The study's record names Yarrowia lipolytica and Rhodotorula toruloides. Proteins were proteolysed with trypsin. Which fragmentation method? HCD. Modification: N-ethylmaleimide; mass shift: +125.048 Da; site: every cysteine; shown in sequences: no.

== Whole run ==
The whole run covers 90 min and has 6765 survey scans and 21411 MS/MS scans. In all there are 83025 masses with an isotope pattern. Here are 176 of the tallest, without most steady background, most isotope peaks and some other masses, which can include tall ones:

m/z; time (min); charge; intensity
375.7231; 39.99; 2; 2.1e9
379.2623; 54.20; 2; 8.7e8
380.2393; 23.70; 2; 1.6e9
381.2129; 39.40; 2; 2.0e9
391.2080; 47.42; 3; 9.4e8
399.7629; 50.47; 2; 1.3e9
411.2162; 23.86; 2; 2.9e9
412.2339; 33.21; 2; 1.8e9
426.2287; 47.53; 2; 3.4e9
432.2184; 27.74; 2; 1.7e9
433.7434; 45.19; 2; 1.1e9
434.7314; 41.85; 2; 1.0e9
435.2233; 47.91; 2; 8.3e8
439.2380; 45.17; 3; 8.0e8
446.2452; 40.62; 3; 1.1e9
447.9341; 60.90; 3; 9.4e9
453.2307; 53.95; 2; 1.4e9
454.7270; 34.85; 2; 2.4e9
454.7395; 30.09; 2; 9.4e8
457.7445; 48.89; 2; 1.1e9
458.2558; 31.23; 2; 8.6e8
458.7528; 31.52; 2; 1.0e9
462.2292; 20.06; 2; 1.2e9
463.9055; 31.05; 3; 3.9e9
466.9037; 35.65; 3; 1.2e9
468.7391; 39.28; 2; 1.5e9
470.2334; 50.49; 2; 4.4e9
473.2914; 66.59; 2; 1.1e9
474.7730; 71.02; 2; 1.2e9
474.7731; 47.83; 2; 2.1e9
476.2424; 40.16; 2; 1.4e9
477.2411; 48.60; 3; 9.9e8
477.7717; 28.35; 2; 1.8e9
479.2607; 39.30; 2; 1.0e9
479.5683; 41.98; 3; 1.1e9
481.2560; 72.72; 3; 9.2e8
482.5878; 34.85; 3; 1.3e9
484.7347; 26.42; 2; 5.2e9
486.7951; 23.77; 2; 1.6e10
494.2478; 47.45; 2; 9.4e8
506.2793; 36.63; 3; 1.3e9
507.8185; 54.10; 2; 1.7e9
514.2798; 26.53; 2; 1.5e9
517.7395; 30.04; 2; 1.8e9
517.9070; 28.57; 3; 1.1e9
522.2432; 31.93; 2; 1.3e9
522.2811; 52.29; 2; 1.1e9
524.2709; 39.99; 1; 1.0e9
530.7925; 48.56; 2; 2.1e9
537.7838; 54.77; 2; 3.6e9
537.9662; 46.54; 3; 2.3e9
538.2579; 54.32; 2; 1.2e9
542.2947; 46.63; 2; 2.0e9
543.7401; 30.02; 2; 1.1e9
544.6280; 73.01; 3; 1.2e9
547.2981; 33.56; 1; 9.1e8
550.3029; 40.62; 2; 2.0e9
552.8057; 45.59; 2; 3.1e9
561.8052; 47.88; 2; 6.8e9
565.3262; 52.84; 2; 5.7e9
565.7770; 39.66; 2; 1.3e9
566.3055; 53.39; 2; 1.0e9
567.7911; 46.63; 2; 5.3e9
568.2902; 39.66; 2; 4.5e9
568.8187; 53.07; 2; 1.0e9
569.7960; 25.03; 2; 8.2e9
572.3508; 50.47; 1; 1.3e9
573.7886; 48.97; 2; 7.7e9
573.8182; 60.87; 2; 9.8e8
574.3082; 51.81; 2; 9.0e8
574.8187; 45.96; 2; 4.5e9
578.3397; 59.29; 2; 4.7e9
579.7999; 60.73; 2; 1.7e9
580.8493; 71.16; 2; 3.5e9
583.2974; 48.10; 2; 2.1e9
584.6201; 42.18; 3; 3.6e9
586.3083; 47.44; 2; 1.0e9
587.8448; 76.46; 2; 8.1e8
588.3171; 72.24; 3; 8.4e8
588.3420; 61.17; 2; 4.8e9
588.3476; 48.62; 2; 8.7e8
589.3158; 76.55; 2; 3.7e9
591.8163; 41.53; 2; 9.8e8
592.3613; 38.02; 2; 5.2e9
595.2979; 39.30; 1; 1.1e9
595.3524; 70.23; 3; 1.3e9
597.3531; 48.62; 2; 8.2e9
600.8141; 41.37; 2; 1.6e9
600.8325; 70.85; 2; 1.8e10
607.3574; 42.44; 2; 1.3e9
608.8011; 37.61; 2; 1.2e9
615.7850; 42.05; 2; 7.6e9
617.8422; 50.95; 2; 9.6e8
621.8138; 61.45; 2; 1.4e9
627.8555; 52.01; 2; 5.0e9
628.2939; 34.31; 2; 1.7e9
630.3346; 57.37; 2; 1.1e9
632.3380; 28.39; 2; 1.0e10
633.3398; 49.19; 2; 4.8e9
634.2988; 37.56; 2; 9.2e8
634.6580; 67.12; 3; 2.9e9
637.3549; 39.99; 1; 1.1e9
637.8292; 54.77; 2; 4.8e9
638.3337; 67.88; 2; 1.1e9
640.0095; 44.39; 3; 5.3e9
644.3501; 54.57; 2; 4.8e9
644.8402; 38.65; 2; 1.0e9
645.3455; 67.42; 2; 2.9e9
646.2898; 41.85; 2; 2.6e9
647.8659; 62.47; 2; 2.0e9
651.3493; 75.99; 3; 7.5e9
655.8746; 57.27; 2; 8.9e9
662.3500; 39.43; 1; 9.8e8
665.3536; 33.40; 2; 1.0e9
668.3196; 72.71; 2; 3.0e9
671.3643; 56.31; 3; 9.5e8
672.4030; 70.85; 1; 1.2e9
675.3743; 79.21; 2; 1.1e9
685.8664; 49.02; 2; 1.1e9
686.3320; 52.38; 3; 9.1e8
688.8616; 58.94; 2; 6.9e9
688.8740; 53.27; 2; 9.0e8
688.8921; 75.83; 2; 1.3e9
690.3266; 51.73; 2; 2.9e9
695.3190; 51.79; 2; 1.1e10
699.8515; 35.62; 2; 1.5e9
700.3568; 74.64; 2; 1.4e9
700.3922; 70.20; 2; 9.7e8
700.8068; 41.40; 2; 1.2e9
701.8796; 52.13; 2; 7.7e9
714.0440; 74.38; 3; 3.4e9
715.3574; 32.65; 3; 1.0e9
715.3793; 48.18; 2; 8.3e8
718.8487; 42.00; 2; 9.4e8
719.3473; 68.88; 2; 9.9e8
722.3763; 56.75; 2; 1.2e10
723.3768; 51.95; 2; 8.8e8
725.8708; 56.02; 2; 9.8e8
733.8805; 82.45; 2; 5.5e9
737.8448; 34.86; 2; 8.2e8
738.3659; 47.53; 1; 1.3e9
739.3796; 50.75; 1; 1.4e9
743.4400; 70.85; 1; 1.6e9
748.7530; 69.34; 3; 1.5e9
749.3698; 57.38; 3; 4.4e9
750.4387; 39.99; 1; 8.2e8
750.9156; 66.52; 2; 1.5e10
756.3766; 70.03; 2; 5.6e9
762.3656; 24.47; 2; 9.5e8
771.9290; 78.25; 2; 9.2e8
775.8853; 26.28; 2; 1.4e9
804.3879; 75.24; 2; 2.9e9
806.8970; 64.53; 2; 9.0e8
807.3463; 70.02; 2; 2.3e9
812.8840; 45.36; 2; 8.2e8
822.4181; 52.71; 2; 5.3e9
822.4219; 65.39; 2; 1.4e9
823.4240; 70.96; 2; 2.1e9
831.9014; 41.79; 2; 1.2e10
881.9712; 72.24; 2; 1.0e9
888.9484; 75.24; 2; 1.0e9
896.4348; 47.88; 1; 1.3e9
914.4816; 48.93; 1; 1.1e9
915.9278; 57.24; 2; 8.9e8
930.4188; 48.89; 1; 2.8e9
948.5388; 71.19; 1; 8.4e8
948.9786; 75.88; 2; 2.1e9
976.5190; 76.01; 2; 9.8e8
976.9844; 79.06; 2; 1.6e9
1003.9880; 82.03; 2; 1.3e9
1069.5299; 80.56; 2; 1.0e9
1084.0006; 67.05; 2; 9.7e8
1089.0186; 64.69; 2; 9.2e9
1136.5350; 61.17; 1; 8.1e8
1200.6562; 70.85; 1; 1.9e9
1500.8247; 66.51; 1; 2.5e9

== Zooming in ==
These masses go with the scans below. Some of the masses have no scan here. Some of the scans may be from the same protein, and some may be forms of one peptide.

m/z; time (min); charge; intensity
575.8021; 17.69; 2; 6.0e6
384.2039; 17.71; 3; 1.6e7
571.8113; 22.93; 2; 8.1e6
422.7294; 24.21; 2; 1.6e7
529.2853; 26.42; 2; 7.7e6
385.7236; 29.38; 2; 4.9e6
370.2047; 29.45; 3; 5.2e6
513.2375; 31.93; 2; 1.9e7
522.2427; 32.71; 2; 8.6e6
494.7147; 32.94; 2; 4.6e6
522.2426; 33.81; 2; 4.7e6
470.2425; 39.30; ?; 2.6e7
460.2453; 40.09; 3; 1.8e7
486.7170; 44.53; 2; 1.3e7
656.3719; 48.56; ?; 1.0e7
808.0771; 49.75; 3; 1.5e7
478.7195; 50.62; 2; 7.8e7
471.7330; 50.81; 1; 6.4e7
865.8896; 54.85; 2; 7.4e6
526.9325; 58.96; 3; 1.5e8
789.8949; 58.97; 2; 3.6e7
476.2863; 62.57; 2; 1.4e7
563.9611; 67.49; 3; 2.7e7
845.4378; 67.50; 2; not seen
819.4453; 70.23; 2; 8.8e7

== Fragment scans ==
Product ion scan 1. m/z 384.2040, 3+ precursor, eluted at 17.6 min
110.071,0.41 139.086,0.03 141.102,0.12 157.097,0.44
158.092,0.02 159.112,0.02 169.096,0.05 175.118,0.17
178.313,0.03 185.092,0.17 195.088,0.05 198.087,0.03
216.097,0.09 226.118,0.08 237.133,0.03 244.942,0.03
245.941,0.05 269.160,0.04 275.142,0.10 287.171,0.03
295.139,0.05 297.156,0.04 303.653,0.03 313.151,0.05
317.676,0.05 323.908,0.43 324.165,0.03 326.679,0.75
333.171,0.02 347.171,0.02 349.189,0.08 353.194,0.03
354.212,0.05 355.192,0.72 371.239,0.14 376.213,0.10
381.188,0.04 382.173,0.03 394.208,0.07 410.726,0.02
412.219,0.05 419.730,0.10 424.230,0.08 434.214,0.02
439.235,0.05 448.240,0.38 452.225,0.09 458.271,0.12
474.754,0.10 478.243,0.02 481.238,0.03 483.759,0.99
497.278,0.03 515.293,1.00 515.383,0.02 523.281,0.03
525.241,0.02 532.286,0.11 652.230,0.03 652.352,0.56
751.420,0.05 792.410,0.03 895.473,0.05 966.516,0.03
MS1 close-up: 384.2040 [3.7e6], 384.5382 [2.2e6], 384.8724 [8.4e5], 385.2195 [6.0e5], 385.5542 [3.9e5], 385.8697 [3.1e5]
Explained peaks:
175.118: y1
371.239: y3
458.271: y4
515.293: y5
652.352: y6
326.679: y6^2
751.420: y7
376.213: y7^2
419.730: y8^2
895.473: y9
448.240: y9^2
966.516: y10
483.759: y10^2
532.286: y11^2
355.192: y11^3
185.092: b2
313.151: b4
347.171: b8^2
158.092: y1-NH3
354.212: y3-NH3
497.278: y5-H2O
317.676: y6-H2O^2
410.726: y8-H2O^2
439.235: y9-H2O^2
474.754: y10-H2O^2
523.281: y11-H2O^2
295.139: b4-H2O
382.173: b5-H2O
481.238: b6-H2O
157.097: a2
141.102: internal PA-CO
169.096: internal PA
195.088: internal HG
198.087: internal AGS-H2O
216.097: internal AGS
226.118: internal PAG
237.133: internal VH
324.165: internal SVH
381.188: internal GSVH
412.219: internal PAGSV
110.071: immonium H
Peptide call: SPAGSVHGSPVR
Match confidence: 99%
From: DUF7082 domain-containing protein (AAT19DRAFT_11401, A0A2S9ZWN6)

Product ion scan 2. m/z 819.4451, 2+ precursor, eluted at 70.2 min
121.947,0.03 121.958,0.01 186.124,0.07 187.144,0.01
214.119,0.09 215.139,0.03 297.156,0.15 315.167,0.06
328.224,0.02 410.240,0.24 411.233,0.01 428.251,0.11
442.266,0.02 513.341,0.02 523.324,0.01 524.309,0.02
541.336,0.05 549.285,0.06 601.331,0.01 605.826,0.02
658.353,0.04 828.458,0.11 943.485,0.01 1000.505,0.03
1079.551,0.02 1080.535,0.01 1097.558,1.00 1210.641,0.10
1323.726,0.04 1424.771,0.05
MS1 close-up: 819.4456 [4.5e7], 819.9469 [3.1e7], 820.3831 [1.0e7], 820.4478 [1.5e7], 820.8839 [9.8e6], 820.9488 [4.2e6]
Explained peaks:
601.331: y5
658.353: y6
828.458: y8
943.485: y9
1000.505: y10
1097.558: y11
549.285: y11^2
1210.641: y12
605.826: y12^2
1323.726: y13
1424.771: y14
214.119: b2
315.167: b3
428.251: b4
541.336: b5
1079.551: y11-H2O
1080.535: y11-NH3
297.156: b3-H2O
410.240: b4-H2O
523.324: b5-H2O
524.309: b5-NH3
186.124: a2
513.341: a5
187.144: internal TL-CO
215.139: internal TL
328.224: internal TLI
Peptide call: NVTLIPGDGIGPEISR
Match confidence: 99%
From: Isocitrate dehydrogenase [NAD] subunit 2, mitochondrial (RHTO0S_02e01750g, A0A061AFQ9)

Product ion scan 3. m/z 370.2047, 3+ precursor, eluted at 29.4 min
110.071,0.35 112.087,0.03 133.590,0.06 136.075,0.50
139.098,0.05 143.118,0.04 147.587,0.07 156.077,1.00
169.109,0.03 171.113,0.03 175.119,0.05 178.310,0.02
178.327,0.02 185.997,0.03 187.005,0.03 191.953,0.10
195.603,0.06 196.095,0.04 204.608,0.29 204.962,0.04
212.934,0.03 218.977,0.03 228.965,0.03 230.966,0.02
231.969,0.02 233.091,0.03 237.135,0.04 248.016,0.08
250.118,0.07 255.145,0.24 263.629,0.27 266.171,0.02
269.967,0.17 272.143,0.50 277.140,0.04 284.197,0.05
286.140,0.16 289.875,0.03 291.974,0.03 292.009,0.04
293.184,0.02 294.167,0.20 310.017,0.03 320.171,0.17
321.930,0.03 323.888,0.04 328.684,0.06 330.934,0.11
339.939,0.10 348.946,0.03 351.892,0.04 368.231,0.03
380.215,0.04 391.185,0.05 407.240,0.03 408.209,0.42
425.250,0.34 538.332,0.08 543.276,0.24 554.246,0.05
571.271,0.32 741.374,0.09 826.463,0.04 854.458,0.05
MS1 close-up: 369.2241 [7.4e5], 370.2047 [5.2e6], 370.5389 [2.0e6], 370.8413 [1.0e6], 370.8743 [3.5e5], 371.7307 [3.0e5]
Explained peaks:
156.077: y1
255.145: y2
368.231: y3
425.250: y4
538.332: y5
294.167: b2
147.587: b2^2
408.209: b3
204.608: b3^2
571.271: b4
286.140: b4^2
741.374: b6
854.458: b7
237.135: y2-H2O
407.240: y4-H2O
277.140: b2-NH3
391.185: b3-NH3
195.603: b3-H2O^2
196.095: b3-NH3^2
554.246: b4-NH3
266.171: a2
380.215: a3
543.276: a4
826.463: a7
143.118: internal IG-CO
171.113: internal IG
284.197: internal IGL
110.071: immonium H
112.087: immonium R-NH3
136.075: immonium Y
Peptide call: RHNYIGLVH
Match confidence: 99%
From: Ubiquitin carboxyl-terminal hydrolase (FGENESH: predicted gene_6.153, A0A0K3CFT2)

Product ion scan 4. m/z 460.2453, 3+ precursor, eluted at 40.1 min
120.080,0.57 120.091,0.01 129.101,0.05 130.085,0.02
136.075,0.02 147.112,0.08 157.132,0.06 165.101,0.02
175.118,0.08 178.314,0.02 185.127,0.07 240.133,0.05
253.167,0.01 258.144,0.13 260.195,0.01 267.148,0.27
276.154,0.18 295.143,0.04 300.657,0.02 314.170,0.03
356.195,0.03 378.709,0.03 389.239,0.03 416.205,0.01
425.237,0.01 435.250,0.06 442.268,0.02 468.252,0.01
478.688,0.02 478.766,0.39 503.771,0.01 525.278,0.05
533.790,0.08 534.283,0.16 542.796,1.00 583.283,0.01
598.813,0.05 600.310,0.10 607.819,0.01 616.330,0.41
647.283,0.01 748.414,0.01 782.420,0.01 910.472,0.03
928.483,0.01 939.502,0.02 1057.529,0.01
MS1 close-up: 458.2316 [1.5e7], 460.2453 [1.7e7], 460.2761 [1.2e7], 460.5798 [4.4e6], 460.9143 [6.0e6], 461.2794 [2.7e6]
Explained peaks:
175.118: y1
600.310: y5
300.657: y5^2
378.709: y6^2
435.250: y7^2
478.766: y8^2
542.796: y9^2
616.330: y10^2
295.143: b2
583.283: y5-NH3
939.502: y8-NH3
533.790: y9-H2O^2
534.283: y9-NH3^2
607.819: y10-NH3^2
267.148: a2
120.080: immonium F
Peptide call: FFQSLRPQAER
Match confidence: 99%
From: Metallo-dependent phosphatase-like protein (FGENESH: predicted gene_1.708, A0A0K3C8B7)

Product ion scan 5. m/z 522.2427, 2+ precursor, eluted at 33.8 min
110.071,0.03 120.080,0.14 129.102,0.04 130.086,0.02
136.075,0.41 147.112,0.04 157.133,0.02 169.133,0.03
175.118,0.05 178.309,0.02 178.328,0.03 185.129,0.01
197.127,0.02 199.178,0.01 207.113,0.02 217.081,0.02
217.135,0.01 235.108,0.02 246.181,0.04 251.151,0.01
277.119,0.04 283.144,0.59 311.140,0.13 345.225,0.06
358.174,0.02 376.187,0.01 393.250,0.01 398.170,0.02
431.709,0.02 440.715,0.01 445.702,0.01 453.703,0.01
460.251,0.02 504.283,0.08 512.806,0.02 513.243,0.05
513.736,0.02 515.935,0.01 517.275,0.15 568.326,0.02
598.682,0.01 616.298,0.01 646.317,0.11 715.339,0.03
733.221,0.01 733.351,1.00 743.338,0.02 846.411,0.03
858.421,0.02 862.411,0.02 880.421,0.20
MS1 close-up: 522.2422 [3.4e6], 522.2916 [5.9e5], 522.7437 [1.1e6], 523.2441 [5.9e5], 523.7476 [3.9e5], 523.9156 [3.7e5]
Explained peaks:
175.118: y1
345.225: y3
460.251: y4
517.275: y5
646.317: y6
733.351: y7
880.421: y8
440.715: y8^2
311.140: b2
398.170: b3
715.339: y7-H2O
358.174: y7-H2O^2
862.411: y8-H2O
431.709: y8-H2O^2
283.144: a2
513.243: precursor-H2O^2
513.736: precursor-NH3^2
207.113: internal FS-CO
217.081: internal SE
235.108: internal FS
120.080: immonium F
136.075: immonium Y
Peptide call: YFSEGDAVR
Match confidence: 99%
From: Inosine-5'-monophosphate dehydrogenase (FGENESH: predicted gene_1.27, A0A0K3CAJ2)

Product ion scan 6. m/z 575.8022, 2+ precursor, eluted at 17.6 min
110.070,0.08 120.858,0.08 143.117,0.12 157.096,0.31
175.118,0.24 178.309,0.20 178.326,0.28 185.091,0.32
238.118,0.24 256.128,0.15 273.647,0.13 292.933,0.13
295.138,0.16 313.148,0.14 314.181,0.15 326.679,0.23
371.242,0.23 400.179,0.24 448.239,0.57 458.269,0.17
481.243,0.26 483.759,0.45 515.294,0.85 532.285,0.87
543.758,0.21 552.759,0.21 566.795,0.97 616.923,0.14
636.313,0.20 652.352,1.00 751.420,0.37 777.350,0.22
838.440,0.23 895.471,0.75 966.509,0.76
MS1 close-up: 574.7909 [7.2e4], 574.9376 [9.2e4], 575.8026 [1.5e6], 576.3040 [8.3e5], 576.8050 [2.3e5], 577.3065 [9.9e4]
Same neutral mass as scan 1, in a different charge state and at about the same time. Shared peaks include scan 1's y6, y6^2, y7, y9, y9^2, y10, y10^2 and y11^2.
Explained peaks:
175.118: y1
371.242: y3
458.269: y4
515.294: y5
652.352: y6
326.679: y6^2
751.420: y7
838.440: y8
895.471: y9
448.239: y9^2
966.509: y10
483.759: y10^2
532.285: y11^2
185.091: b2
256.128: b3
313.148: b4
400.179: b5
636.313: b7
238.118: b3-H2O
295.138: b4-H2O
481.243: b6-H2O
157.096: a2
566.795: precursor-H2O^2
110.070: immonium H
Peptide call: SPAGSVHGSPVR
Match confidence: 99%
From: DUF7082 domain-containing protein (AAT19DRAFT_11401, A0A2S9ZWN6)

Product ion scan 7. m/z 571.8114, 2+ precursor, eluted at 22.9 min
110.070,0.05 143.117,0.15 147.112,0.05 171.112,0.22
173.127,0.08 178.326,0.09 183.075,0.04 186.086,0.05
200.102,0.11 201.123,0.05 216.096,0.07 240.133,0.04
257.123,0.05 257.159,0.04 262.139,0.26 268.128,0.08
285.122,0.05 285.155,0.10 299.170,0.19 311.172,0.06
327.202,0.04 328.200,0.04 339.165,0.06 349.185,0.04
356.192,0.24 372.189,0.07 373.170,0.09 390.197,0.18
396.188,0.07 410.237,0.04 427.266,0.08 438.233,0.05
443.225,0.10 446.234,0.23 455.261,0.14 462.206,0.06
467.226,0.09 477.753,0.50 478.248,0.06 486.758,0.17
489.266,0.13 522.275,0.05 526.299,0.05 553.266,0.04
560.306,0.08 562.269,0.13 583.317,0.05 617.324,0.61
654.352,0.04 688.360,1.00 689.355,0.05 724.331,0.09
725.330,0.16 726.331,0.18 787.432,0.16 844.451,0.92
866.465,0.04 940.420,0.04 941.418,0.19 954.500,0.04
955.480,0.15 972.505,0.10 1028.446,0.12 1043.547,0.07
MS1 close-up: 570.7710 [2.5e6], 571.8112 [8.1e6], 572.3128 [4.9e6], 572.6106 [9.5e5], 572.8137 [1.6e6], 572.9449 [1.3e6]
Explained peaks:
147.112: y1
262.139: y2
390.197: y3
489.266: y4
560.306: y5
617.324: y6
688.360: y7
787.432: y8
844.451: y9
972.505: y10
486.758: y10^2
1043.547: y11
522.275: y11^2
171.112: b2
299.170: b3
356.192: b4
455.261: b5
526.299: b6
583.317: b7
654.352: b8
372.189: y3-H2O
373.170: y3-NH3
954.500: y10-H2O
955.480: y10-NH3
477.753: y10-H2O^2
478.248: y10-NH3^2
339.165: b4-NH3
438.233: b5-NH3
143.117: a2
328.200: a4
427.266: a5
186.086: internal QG
200.102: internal AQ
257.123: internal AQG
285.155: internal QGV
Peptide call: VAQGVAGAVQDK
Match confidence: 99%
From: Inosine-5'-monophosphate dehydrogenase (FGENESH: predicted gene_1.27, A0A0K3CAJ2)

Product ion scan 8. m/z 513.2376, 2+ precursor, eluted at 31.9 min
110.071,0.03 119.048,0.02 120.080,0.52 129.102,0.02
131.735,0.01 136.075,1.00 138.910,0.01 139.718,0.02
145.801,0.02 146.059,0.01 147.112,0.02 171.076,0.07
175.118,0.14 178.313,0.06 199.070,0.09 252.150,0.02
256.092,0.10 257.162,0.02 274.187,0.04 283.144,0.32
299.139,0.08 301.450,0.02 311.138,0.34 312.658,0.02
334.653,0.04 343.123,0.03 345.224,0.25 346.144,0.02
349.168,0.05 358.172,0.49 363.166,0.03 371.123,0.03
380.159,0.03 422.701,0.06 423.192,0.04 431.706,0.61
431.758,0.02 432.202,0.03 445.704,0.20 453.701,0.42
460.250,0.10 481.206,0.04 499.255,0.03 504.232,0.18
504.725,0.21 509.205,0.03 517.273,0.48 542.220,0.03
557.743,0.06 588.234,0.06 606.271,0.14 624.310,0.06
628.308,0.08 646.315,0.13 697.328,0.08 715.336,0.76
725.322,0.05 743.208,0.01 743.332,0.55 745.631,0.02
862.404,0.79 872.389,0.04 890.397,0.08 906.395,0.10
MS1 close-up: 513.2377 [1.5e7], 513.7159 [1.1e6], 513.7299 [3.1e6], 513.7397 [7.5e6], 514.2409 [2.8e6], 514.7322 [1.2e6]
Compared with scan 5, this peptide measures about 18.01 Da lighter. Recurring here: scan 5's b2, y1, y3, y4, y5 and y6. Shifted by that mass, divided by the ion's charge: that scan's b3 to 380.159, y7 to 715.336, y8 to 862.404, y8^2 to 431.706.
Explained peaks:
175.118: y1
274.187: y2
345.224: y3
460.250: y4
517.273: y5
646.315: y6
715.336: y7
358.172: y7^2
862.404: y8
431.706: y8^2
311.138: b2
380.159: b3
509.205: b4
257.162: y2-NH3
628.308: y6-H2O
697.328: y7-H2O
349.168: y7-H2O^2
422.701: y8-H2O^2
423.192: y8-NH3^2
283.144: a2
481.206: a4
504.232: precursor-H2O^2
504.725: precursor-NH3^2
171.076: internal S(-18.01)E-CO
199.070: internal S(-18.01)E
256.092: internal S(-18.01)EG
120.080: immonium F
136.075: immonium Y
Peptide call: YFS(-18.01)EGDAVR
Match confidence: 90%
From: Inosine-5'-monophosphate dehydrogenase (FGENESH: predicted gene_1.27, A0A0K3CAJ2)

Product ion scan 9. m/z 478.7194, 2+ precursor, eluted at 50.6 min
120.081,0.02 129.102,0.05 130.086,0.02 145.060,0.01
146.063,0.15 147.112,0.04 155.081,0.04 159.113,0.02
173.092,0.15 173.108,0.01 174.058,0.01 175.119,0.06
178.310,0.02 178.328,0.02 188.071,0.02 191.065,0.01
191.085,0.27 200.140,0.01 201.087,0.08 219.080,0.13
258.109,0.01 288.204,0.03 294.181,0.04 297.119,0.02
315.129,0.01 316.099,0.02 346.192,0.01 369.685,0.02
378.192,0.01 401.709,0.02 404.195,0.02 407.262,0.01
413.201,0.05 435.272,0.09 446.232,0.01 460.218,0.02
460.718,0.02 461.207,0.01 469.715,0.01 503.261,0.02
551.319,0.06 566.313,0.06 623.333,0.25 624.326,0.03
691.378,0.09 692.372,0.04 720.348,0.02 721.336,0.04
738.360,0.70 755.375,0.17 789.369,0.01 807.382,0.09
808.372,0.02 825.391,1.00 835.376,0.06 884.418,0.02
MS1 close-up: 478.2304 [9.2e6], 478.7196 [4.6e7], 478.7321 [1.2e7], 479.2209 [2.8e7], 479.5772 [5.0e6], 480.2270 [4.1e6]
Explained peaks:
175.119: y1
288.204: y2
435.272: y3
566.313: y4
623.333: y5
738.360: y6
369.685: y6^2
825.391: y7
413.201: y7^2
219.080: b2
720.348: y6-H2O
721.336: y6-NH3
807.382: y7-H2O
808.372: y7-NH3
404.195: y7-H2O^2
316.099: b3-H2O
191.085: a2
469.715: precursor-H2O^2
120.081: immonium F
Peptide call: MSDGMFLR
Match confidence: 99%
From: Isocitrate dehydrogenase [NAD] subunit 2, mitochondrial (RHTO0S_02e01750g, A0A061AFQ9)
Likely co-fragmented peptide: AEGM(+15.99)GSLFK, charge 2, m/z 478.23; its peaks: y1 147.112, b2 201.087, b3 258.109, y2 294.181, y3 407.262, y5 551.319, y7 755.375, y8 884.418

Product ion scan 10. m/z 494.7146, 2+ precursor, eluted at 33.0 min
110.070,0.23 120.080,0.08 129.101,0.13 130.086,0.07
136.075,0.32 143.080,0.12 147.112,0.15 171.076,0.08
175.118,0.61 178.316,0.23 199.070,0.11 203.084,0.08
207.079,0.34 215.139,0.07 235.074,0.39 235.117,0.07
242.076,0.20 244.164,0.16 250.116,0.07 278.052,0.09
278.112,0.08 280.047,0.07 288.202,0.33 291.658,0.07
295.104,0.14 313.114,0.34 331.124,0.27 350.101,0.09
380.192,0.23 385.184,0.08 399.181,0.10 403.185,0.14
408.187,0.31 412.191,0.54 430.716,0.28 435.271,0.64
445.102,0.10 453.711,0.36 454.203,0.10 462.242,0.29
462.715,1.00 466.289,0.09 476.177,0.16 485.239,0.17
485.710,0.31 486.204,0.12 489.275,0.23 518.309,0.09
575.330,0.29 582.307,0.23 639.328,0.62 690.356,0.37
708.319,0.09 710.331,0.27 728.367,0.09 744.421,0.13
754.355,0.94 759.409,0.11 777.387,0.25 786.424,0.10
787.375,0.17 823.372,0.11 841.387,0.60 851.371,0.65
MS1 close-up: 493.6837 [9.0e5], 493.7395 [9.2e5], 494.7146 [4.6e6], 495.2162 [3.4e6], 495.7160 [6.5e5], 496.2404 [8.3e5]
Relative to scan 9, the neutral mass is about 31.99 Da heavier. Shared peaks include scan 9's y1, y2 and y3.
Explained peaks:
175.118: y1
288.202: y2
435.271: y3
582.307: y4
291.658: y4^2
639.328: y5
754.355: y6
841.387: y7
235.074: b2
350.101: b3
518.309: y4-CH4SO
575.330: y5-CH4SO
690.356: y6-CH4SO
777.387: y7-CH4SO
823.372: y7-H2O
412.191: y7-H2O^2
171.076: b2-CH4SO
207.079: a2
462.715: precursor-CH4SO^2
485.710: precursor-H2O^2
486.204: precursor-NH3^2
120.080: immonium F
Peptide call: M(+15.99)SDGM(+15.99)FLR
Match confidence: 99%
From: Isocitrate dehydrogenase [NAD] subunit 2, mitochondrial (RHTO0S_02e01750g, A0A061AFQ9)

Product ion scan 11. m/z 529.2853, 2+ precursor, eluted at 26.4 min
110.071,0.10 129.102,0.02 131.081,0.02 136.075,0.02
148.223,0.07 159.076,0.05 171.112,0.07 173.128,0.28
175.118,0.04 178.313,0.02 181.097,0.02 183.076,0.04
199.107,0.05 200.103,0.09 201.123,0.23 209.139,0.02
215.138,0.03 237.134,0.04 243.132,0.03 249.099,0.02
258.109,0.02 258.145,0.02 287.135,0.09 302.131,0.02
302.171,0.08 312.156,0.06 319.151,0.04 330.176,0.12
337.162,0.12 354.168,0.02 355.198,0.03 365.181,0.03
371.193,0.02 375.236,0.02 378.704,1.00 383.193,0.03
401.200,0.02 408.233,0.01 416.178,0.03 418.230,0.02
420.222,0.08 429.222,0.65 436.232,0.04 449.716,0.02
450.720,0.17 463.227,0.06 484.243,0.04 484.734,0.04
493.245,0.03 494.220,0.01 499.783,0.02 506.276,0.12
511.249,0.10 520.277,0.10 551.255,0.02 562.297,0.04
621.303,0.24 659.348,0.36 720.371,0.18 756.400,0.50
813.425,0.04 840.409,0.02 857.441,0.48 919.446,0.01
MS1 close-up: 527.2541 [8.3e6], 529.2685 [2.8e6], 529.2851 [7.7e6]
Explained peaks: no ion series assigned
Peptide call: not identified

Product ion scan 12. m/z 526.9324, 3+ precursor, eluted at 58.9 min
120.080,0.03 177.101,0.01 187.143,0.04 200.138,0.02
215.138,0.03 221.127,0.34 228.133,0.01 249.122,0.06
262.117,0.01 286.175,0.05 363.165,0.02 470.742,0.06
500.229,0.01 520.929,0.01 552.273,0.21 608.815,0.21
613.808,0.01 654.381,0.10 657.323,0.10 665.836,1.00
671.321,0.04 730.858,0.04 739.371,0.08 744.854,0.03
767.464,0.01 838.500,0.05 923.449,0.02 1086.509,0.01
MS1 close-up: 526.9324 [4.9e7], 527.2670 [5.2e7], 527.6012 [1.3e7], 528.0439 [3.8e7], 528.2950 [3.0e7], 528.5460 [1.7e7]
Explained peaks:
500.229: y3
470.742: y7^2
552.273: y8^2
608.815: y9^2
665.836: y10^2
739.371: y11^2
249.122: b2
363.165: b3
1086.509: y8-NH3
657.323: y10-NH3^2
730.858: y11-NH3^2
221.127: a2
520.929: precursor-H2O^3
200.138: internal NL-CO
228.133: internal NL
262.117: internal FN
120.080: immonium F
Peptide call: TFNLYANVRPCR
Match confidence: 99%
From: Isocitrate dehydrogenase [NAD] subunit 2, mitochondrial (RHTO0S_02e01750g, A0A061AFQ9)

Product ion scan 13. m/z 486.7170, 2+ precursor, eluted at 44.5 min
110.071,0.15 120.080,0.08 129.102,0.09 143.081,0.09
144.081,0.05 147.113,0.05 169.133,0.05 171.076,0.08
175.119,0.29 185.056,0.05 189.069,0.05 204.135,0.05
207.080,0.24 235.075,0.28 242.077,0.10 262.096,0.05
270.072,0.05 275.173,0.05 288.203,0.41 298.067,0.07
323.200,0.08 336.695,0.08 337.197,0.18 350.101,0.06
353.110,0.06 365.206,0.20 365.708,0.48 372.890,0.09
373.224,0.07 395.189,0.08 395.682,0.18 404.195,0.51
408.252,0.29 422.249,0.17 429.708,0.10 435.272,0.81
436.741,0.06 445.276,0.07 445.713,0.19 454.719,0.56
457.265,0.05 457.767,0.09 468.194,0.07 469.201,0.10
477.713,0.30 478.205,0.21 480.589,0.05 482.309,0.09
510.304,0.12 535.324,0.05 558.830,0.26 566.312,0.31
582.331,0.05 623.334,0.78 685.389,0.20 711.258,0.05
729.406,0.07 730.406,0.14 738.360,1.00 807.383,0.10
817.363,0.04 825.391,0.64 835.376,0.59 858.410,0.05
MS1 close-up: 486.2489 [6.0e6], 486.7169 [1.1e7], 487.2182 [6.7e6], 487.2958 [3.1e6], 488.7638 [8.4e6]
Compared with scan 10, this peptide measures about 16.00 Da lighter. Recurring here: scan 10's b2, b3, y1, y2 and y3. Moved by the same mass: scan 10's y4 to 566.312, y5 to 623.334, y6 to 738.360, y7 to 825.391.
Explained peaks:
175.119: y1
288.203: y2
435.272: y3
566.312: y4
623.334: y5
738.360: y6
825.391: y7
235.075: b2
350.101: b3
807.383: y7-H2O
404.195: y7-H2O^2
171.076: b2-CH4SO
207.080: a2
454.719: precursor-CH4SO^2
477.713: precursor-H2O^2
478.205: precursor-NH3^2
189.069: internal GM
120.080: immonium F
Peptide call: M(+15.99)SDGMFLR
Match confidence: 99%
From: Isocitrate dehydrogenase [NAD] subunit 2, mitochondrial (RHTO0S_02e01750g, A0A061AFQ9)

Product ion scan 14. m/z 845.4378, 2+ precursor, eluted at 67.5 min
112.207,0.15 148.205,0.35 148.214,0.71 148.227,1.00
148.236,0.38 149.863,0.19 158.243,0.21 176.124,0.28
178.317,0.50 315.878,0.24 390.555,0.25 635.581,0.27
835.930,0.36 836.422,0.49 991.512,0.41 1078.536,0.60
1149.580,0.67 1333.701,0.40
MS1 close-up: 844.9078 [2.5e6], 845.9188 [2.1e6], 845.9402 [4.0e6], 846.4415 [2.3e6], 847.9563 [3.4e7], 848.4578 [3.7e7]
Explained peaks:
991.512: y8
1078.536: y9
1149.580: y10
1333.701: y12
836.422: precursor-H2O^2
Peptide call: QLDALASGYFAQLHR
Match confidence: 90%
From: protein O-GlcNAc transferase (FGENESH: predicted gene_9.446, A0A0K3CHU9)

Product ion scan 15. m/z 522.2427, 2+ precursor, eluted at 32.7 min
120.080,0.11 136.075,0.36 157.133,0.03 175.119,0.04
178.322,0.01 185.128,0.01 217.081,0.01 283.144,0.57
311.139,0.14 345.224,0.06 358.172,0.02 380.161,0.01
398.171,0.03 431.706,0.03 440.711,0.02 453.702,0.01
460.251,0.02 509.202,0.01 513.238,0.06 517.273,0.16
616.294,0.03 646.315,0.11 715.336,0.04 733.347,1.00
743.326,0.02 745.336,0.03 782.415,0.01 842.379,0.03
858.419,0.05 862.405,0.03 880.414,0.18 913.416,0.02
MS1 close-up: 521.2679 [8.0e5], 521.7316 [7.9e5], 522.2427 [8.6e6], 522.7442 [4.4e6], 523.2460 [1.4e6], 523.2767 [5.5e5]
The same precursor as scan 5. The peaks in common include scan 5's y1, y3, y4, y5, y6, y7, y8 and y8^2.
Explained peaks:
175.119: y1
345.224: y3
460.251: y4
517.273: y5
646.315: y6
733.347: y7
880.414: y8
440.711: y8^2
311.139: b2
398.171: b3
715.336: y7-H2O
358.172: y7-H2O^2
862.405: y8-H2O
431.706: y8-H2O^2
380.161: b3-H2O
509.202: b4-H2O
283.144: a2
513.238: precursor-H2O^2
217.081: internal SE
120.080: immonium F
136.075: immonium Y
Peptide call: YFSEGDAVR
Match confidence: 99%
From: Inosine-5'-monophosphate dehydrogenase (FGENESH: predicted gene_1.27, A0A0K3CAJ2)

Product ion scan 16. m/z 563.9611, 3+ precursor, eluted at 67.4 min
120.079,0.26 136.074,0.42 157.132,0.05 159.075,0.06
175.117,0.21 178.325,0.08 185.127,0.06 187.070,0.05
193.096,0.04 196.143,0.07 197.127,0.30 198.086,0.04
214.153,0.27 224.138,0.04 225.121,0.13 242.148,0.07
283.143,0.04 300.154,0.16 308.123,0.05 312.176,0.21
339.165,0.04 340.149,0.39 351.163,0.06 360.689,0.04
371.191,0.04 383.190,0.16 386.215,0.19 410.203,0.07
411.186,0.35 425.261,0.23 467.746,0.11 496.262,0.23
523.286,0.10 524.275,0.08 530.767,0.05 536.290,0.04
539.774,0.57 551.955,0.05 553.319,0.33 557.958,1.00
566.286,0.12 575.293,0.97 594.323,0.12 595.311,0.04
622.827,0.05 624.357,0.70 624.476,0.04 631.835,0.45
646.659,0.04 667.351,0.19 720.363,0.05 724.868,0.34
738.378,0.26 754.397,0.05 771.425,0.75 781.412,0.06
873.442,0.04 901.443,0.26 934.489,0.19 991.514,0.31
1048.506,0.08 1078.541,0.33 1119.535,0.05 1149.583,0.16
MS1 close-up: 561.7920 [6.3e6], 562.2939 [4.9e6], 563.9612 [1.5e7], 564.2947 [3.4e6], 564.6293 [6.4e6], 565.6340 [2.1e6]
Same neutral mass as scan 14, in a different charge state and at about the same time. The peaks in common include scan 14's y8, y9 and y10.
Explained peaks:
175.117: y1
312.176: y2
425.261: y3
553.319: y4
624.357: y5
771.425: y6
386.215: y6^2
934.489: y7
467.746: y7^2
991.514: y8
496.262: y8^2
1078.541: y9
539.774: y9^2
1149.583: y10
575.293: y10^2
631.835: y11^2
667.351: y12^2
724.868: y13^2
781.412: y14^2
242.148: b2
536.290: y4-NH3
754.397: y6-NH3
530.767: y9-H2O^2
566.286: y10-H2O^2
622.827: y11-H2O^2
224.138: b2-H2O
225.121: b2-NH3
339.165: b3-H2O
340.149: b3-NH3
410.203: b4-H2O
411.186: b4-NH3
523.286: b5-H2O
524.275: b5-NH3
594.323: b6-H2O
595.311: b6-NH3
738.378: b8-H2O
901.443: b9-H2O
1048.506: b10-H2O
1119.535: b11-H2O
214.153: a2
557.958: precursor-H2O^3
157.132: internal AL-CO
159.075: internal AS
185.127: internal AL
187.070: internal DA
300.154: internal LDA
308.123: internal SGY
371.191: internal DALA
120.079: immonium F
136.074: immonium Y
Peptide call: QLDALASGYFAQLHR
Match confidence: 99%
From: protein O-GlcNAc transferase (FGENESH: predicted gene_9.446, A0A0K3CHU9)

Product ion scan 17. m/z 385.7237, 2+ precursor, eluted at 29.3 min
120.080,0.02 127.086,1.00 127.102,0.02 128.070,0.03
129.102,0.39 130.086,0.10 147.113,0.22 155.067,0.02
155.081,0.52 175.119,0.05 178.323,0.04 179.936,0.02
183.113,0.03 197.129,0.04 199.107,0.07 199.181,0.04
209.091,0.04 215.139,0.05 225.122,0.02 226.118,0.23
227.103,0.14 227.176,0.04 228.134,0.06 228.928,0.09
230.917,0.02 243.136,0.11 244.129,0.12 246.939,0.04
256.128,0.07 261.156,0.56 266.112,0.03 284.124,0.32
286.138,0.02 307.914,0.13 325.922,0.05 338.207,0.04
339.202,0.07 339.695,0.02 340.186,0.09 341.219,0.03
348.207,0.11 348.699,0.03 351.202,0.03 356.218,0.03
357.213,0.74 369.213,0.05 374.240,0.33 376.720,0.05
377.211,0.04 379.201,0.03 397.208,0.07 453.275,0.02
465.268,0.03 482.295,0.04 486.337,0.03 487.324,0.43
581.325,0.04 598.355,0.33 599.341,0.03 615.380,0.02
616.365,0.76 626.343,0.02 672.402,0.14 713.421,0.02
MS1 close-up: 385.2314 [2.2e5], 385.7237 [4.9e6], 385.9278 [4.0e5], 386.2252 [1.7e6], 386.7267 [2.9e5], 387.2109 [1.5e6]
Explained peaks:
147.113: y1
261.156: y2
374.240: y3
487.324: y4
616.365: y5
713.421: y6
357.213: y6^2
155.081: b2
284.124: b3
397.208: b4
129.102: y1-H2O
130.086: y1-NH3
244.129: y2-NH3
598.355: y5-H2O
599.341: y5-NH3
348.207: y6-H2O^2
348.699: y6-NH3^2
266.112: b3-H2O
379.201: b4-H2O
127.086: a2
256.128: a3
369.213: a4
376.720: precursor-H2O^2
377.211: precursor-NH3^2
199.107: internal PE-CO
199.181: internal IL-CO
209.091: internal PE-H2O
215.139: internal EI-CO
225.122: internal EI-H2O
227.103: internal PE
227.176: internal IL
228.134: internal LN
243.136: internal EI
338.207: internal EIL-H2O
340.186: internal PEI
341.219: internal ILN
356.218: internal EIL
Peptide call: GPEILNK
Match confidence: 50%
Competing matches: GPELLNK, probability 50%
Mass alone cannot separate the I and L versions.
From: Vesicular-fusion protein SEC18 (FGENESH: predicted gene_17.193, A0A0K3CPB9)

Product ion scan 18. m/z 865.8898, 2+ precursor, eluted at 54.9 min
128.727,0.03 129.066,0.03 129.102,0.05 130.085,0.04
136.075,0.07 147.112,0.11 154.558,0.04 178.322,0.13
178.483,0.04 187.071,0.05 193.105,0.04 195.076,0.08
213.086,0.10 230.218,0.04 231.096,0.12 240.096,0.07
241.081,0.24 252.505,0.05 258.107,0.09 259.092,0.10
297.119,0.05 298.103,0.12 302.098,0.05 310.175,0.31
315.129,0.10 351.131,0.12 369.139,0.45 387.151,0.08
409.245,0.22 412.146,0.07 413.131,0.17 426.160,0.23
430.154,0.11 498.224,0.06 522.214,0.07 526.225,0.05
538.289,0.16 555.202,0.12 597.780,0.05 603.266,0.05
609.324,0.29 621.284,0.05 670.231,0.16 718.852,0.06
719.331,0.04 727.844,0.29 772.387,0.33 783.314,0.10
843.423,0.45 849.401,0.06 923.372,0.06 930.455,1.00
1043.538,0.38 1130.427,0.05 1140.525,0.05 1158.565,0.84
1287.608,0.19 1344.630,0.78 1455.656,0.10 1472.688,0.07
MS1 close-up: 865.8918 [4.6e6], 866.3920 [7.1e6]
Explained peaks:
147.112: y1
310.175: y2
409.245: y3
538.289: y4
609.324: y5
772.387: y6
843.423: y7
930.455: y8
1043.538: y9
1158.565: y10
1287.608: y11
1344.630: y12
1472.688: y13
259.092: b2
387.151: b3
129.102: y1-H2O
130.085: y1-NH3
1455.656: y13-NH3
727.844: y13-H2O^2
241.081: b2-H2O
369.139: b3-H2O
426.160: b4-H2O
555.202: b5-H2O
670.231: b6-H2O
783.314: b7-H2O
231.096: a2
187.071: internal GE
240.096: internal EQ-H2O
258.107: internal EQ
297.119: internal EQG-H2O
302.098: internal GED
315.129: internal EQG
430.154: internal QGED
136.075: immonium Y
Peptide call: EEQGEDLSAYAEVYK
Match confidence: 99%
From: protein O-GlcNAc transferase (FGENESH: predicted gene_9.446, A0A0K3CHU9)

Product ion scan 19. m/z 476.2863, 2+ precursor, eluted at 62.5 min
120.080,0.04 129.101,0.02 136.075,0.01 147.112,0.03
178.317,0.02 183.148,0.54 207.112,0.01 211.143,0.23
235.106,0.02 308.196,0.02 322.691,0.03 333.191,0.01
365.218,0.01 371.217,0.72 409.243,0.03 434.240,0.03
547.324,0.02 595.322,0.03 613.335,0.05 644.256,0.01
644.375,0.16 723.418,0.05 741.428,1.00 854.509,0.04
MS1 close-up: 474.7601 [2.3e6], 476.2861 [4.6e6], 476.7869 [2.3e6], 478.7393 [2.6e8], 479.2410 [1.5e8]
Explained peaks:
147.112: y1
333.191: y2
434.240: y3
547.324: y4
644.375: y5
322.691: y5^2
741.428: y6
371.217: y6^2
854.509: y7
211.143: b2
308.196: b3
129.101: y1-H2O
723.418: y6-H2O
183.148: a2
409.243: internal PPIT
595.322: internal PPITW
Peptide call: PLPPITWK
Match confidence: 99%
From: Delta-9 fatty acid desaturase (SCD, A0A191UMV5)

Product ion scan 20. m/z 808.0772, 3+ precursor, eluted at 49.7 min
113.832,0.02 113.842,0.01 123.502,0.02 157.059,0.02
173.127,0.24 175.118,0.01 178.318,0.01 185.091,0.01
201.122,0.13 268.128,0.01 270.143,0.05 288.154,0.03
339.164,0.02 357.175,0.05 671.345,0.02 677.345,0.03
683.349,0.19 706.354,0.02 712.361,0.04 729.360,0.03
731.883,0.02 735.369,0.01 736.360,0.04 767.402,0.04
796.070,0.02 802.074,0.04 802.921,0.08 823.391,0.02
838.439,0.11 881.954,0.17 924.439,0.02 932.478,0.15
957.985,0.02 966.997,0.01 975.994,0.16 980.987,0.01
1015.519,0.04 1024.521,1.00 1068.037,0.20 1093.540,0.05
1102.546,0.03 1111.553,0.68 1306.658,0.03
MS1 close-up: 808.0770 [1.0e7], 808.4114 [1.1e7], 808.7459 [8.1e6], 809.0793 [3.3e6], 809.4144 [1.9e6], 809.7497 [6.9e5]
Explained peaks:
175.118: y1
736.360: y6
823.391: y7
924.439: y8
1306.658: y12
731.883: y13^2
767.402: y14^2
802.921: y15^2
838.439: y16^2
881.954: y17^2
932.478: y18^2
975.994: y19^2
1024.521: y20^2
1068.037: y21^2
712.361: y21^3
1111.553: y22^2
201.122: b2
288.154: b3
268.128: y4-NH3^2
966.997: y19-H2O^2
1015.519: y20-H2O^2
1102.546: y22-H2O^2
270.143: b3-H2O
357.175: b4-H2O
173.127: a2
802.074: precursor-H2O^3
185.091: internal SP
Peptide call: SLSSPSTSAAARPALTTSPSFTER
Match confidence: 99%
From: protein O-GlcNAc transferase (FGENESH: predicted gene_9.446, A0A0K3CHU9)

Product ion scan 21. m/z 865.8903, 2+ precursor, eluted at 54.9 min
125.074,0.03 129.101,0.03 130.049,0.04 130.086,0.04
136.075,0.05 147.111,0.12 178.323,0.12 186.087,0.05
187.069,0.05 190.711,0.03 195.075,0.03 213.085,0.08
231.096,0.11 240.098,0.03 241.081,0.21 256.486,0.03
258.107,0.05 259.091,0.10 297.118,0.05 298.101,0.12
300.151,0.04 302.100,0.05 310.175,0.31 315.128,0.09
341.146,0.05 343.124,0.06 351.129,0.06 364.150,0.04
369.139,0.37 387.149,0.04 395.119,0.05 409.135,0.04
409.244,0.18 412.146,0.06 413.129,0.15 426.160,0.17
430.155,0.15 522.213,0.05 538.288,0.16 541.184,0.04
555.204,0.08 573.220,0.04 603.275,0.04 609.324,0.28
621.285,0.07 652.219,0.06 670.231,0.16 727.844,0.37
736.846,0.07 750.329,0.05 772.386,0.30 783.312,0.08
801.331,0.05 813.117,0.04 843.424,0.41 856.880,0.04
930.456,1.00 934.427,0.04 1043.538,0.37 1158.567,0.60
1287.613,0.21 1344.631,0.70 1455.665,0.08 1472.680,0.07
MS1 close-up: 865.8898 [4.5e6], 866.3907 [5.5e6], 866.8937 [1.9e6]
The same precursor as scan 18 and at about the same time. The peaks in common include that scan's y6, y7, y8, y9, y10, y11, y12 and y13.
Explained peaks:
147.111: y1
310.175: y2
409.244: y3
538.288: y4
609.324: y5
772.386: y6
843.424: y7
930.456: y8
1043.538: y9
1158.567: y10
1287.613: y11
1344.631: y12
1472.680: y13
736.846: y13^2
259.091: b2
387.149: b3
573.220: b5
801.331: b7
129.101: y1-H2O
130.086: y1-NH3
1455.665: y13-NH3
727.844: y13-H2O^2
241.081: b2-H2O
369.139: b3-H2O
426.160: b4-H2O
555.204: b5-H2O
670.231: b6-H2O
783.312: b7-H2O
231.096: a2
856.880: precursor-H2O^2
186.087: internal QG
187.069: internal GE
240.098: internal EQ-H2O
258.107: internal EQ
297.118: internal EQG-H2O
302.100: internal GED
315.128: internal EQG
364.150: internal YAE
430.155: internal QGED
136.075: immonium Y
Peptide call: EEQGEDLSAYAEVYK
Match confidence: 99%
From: protein O-GlcNAc transferase (FGENESH: predicted gene_9.446, A0A0K3CHU9)

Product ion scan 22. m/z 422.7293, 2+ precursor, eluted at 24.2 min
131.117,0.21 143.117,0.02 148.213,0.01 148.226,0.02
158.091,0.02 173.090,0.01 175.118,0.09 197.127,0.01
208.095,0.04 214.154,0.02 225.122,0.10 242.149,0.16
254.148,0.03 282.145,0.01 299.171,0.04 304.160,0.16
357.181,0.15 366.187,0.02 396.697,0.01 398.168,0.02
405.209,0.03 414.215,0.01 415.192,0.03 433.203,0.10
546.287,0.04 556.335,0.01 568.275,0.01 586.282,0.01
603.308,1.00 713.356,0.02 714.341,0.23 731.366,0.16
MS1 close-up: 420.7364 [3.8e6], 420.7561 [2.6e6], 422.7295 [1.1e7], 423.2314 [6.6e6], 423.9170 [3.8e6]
Explained peaks:
175.118: y1
304.160: y2
433.203: y3
546.287: y4
603.308: y5
731.366: y6
366.187: y6^2
242.149: b2
299.171: b3
158.091: y1-NH3
415.192: y3-H2O
586.282: y5-NH3
713.356: y6-H2O
714.341: y6-NH3
357.181: y6-H2O^2
225.122: b2-NH3
282.145: b3-NH3
214.154: a2
414.215: precursor-NH3^2
Peptide call: LQGIEER
Match confidence: 95%
From: Ubiquitin carboxyl-terminal hydrolase (FGENESH: predicted gene_6.153, A0A0K3CFT2)

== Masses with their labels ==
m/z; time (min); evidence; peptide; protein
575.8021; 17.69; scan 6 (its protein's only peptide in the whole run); SPAGSVHGSPVR; DUF7082 domain-containing protein (A0A2S9ZWN6) (rests on one peptide)
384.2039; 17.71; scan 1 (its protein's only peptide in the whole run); SPAGSVHGSPVR; DUF7082 domain-containing protein (A0A2S9ZWN6) (rests on one peptide)
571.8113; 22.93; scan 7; VAQGVAGAVQDK; Inosine-5'-monophosphate dehydrogenase (A0A0K3CAJ2)
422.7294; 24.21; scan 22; LQGIEER; Ubiquitin carboxyl-terminal hydrolase (A0A0K3CFT2)
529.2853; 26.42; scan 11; unknown; -
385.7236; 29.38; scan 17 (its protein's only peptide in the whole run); GPEILNK (I or L uncertain); Vesicular-fusion protein SEC18 (A0A0K3CPB9) (rests on one peptide)
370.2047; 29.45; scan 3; RHNYIGLVH; Ubiquitin carboxyl-terminal hydrolase (A0A0K3CFT2)
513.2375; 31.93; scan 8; YFS(-18.01)EGDAVR; Inosine-5'-monophosphate dehydrogenase (A0A0K3CAJ2)
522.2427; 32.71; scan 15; YFSEGDAVR; Inosine-5'-monophosphate dehydrogenase (A0A0K3CAJ2)
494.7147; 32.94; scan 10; M(+15.99)SDGM(+15.99)FLR; Isocitrate dehydrogenase [NAD] subunit 2, mitochondrial (A0A061AFQ9)
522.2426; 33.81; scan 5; YFSEGDAVR; Inosine-5'-monophosphate dehydrogenase (A0A0K3CAJ2)
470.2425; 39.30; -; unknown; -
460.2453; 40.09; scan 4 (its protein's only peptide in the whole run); FFQSLRPQAER; Metallo-dependent phosphatase-like protein (A0A0K3C8B7) (rests on one peptide)
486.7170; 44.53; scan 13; M(+15.99)SDGMFLR; Isocitrate dehydrogenase [NAD] subunit 2, mitochondrial (A0A061AFQ9)
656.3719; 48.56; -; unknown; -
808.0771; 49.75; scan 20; SLSSPSTSAAARPALTTSPSFTER; protein O-GlcNAc transferase (A0A0K3CHU9)
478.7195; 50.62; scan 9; MSDGMFLR; Isocitrate dehydrogenase [NAD] subunit 2, mitochondrial (A0A061AFQ9)
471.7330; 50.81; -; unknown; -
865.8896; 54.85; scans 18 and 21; EEQGEDLSAYAEVYK; protein O-GlcNAc transferase (A0A0K3CHU9)
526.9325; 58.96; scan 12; TFNLYANVRPCR; Isocitrate dehydrogenase [NAD] subunit 2, mitochondrial (A0A061AFQ9)
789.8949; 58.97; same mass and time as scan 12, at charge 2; TFNLYANVRPCR; Isocitrate dehydrogenase [NAD] subunit 2, mitochondrial (A0A061AFQ9)
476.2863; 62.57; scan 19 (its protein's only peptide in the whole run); PLPPITWK; SCD (rests on one peptide)
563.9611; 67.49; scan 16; QLDALASGYFAQLHR; protein O-GlcNAc transferase (A0A0K3CHU9)
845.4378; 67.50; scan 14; QLDALASGYFAQLHR; protein O-GlcNAc transferase (A0A0K3CHU9)
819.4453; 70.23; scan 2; NVTLIPGDGIGPEISR; Isocitrate dehydrogenase [NAD] subunit 2, mitochondrial (A0A061AFQ9)

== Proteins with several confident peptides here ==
- Scans 2, 9, 10, 12 and 13: 3 peptides of Isocitrate dehydrogenase [NAD] subunit 2, mitochondrial (RHTO0S_02e01750g, A0A061AFQ9). These scans cover residues 43-58, 126-137 and 215-222 of its 371 residues.
- Scans 3 and 22: 2 peptides of Ubiquitin carboxyl-terminal hydrolase (FGENESH: predicted gene_6.153, A0A0K3CFT2). These scans cover residues 261-267 and 279-287 of its 328 residues.
- Scans 5, 7, 8 and 15: 2 peptides of Inosine-5'-monophosphate dehydrogenase (FGENESH: predicted gene_1.27, A0A0K3CAJ2). These scans cover residues 447-467 of its 532 residues.
- Scans 14, 16, 18, 20 and 21: 3 peptides of protein O-GlcNAc transferase (FGENESH: predicted gene_9.446, A0A0K3CHU9). These scans cover residues 364-387, 433-447 and 449-463 of its 2015 residues.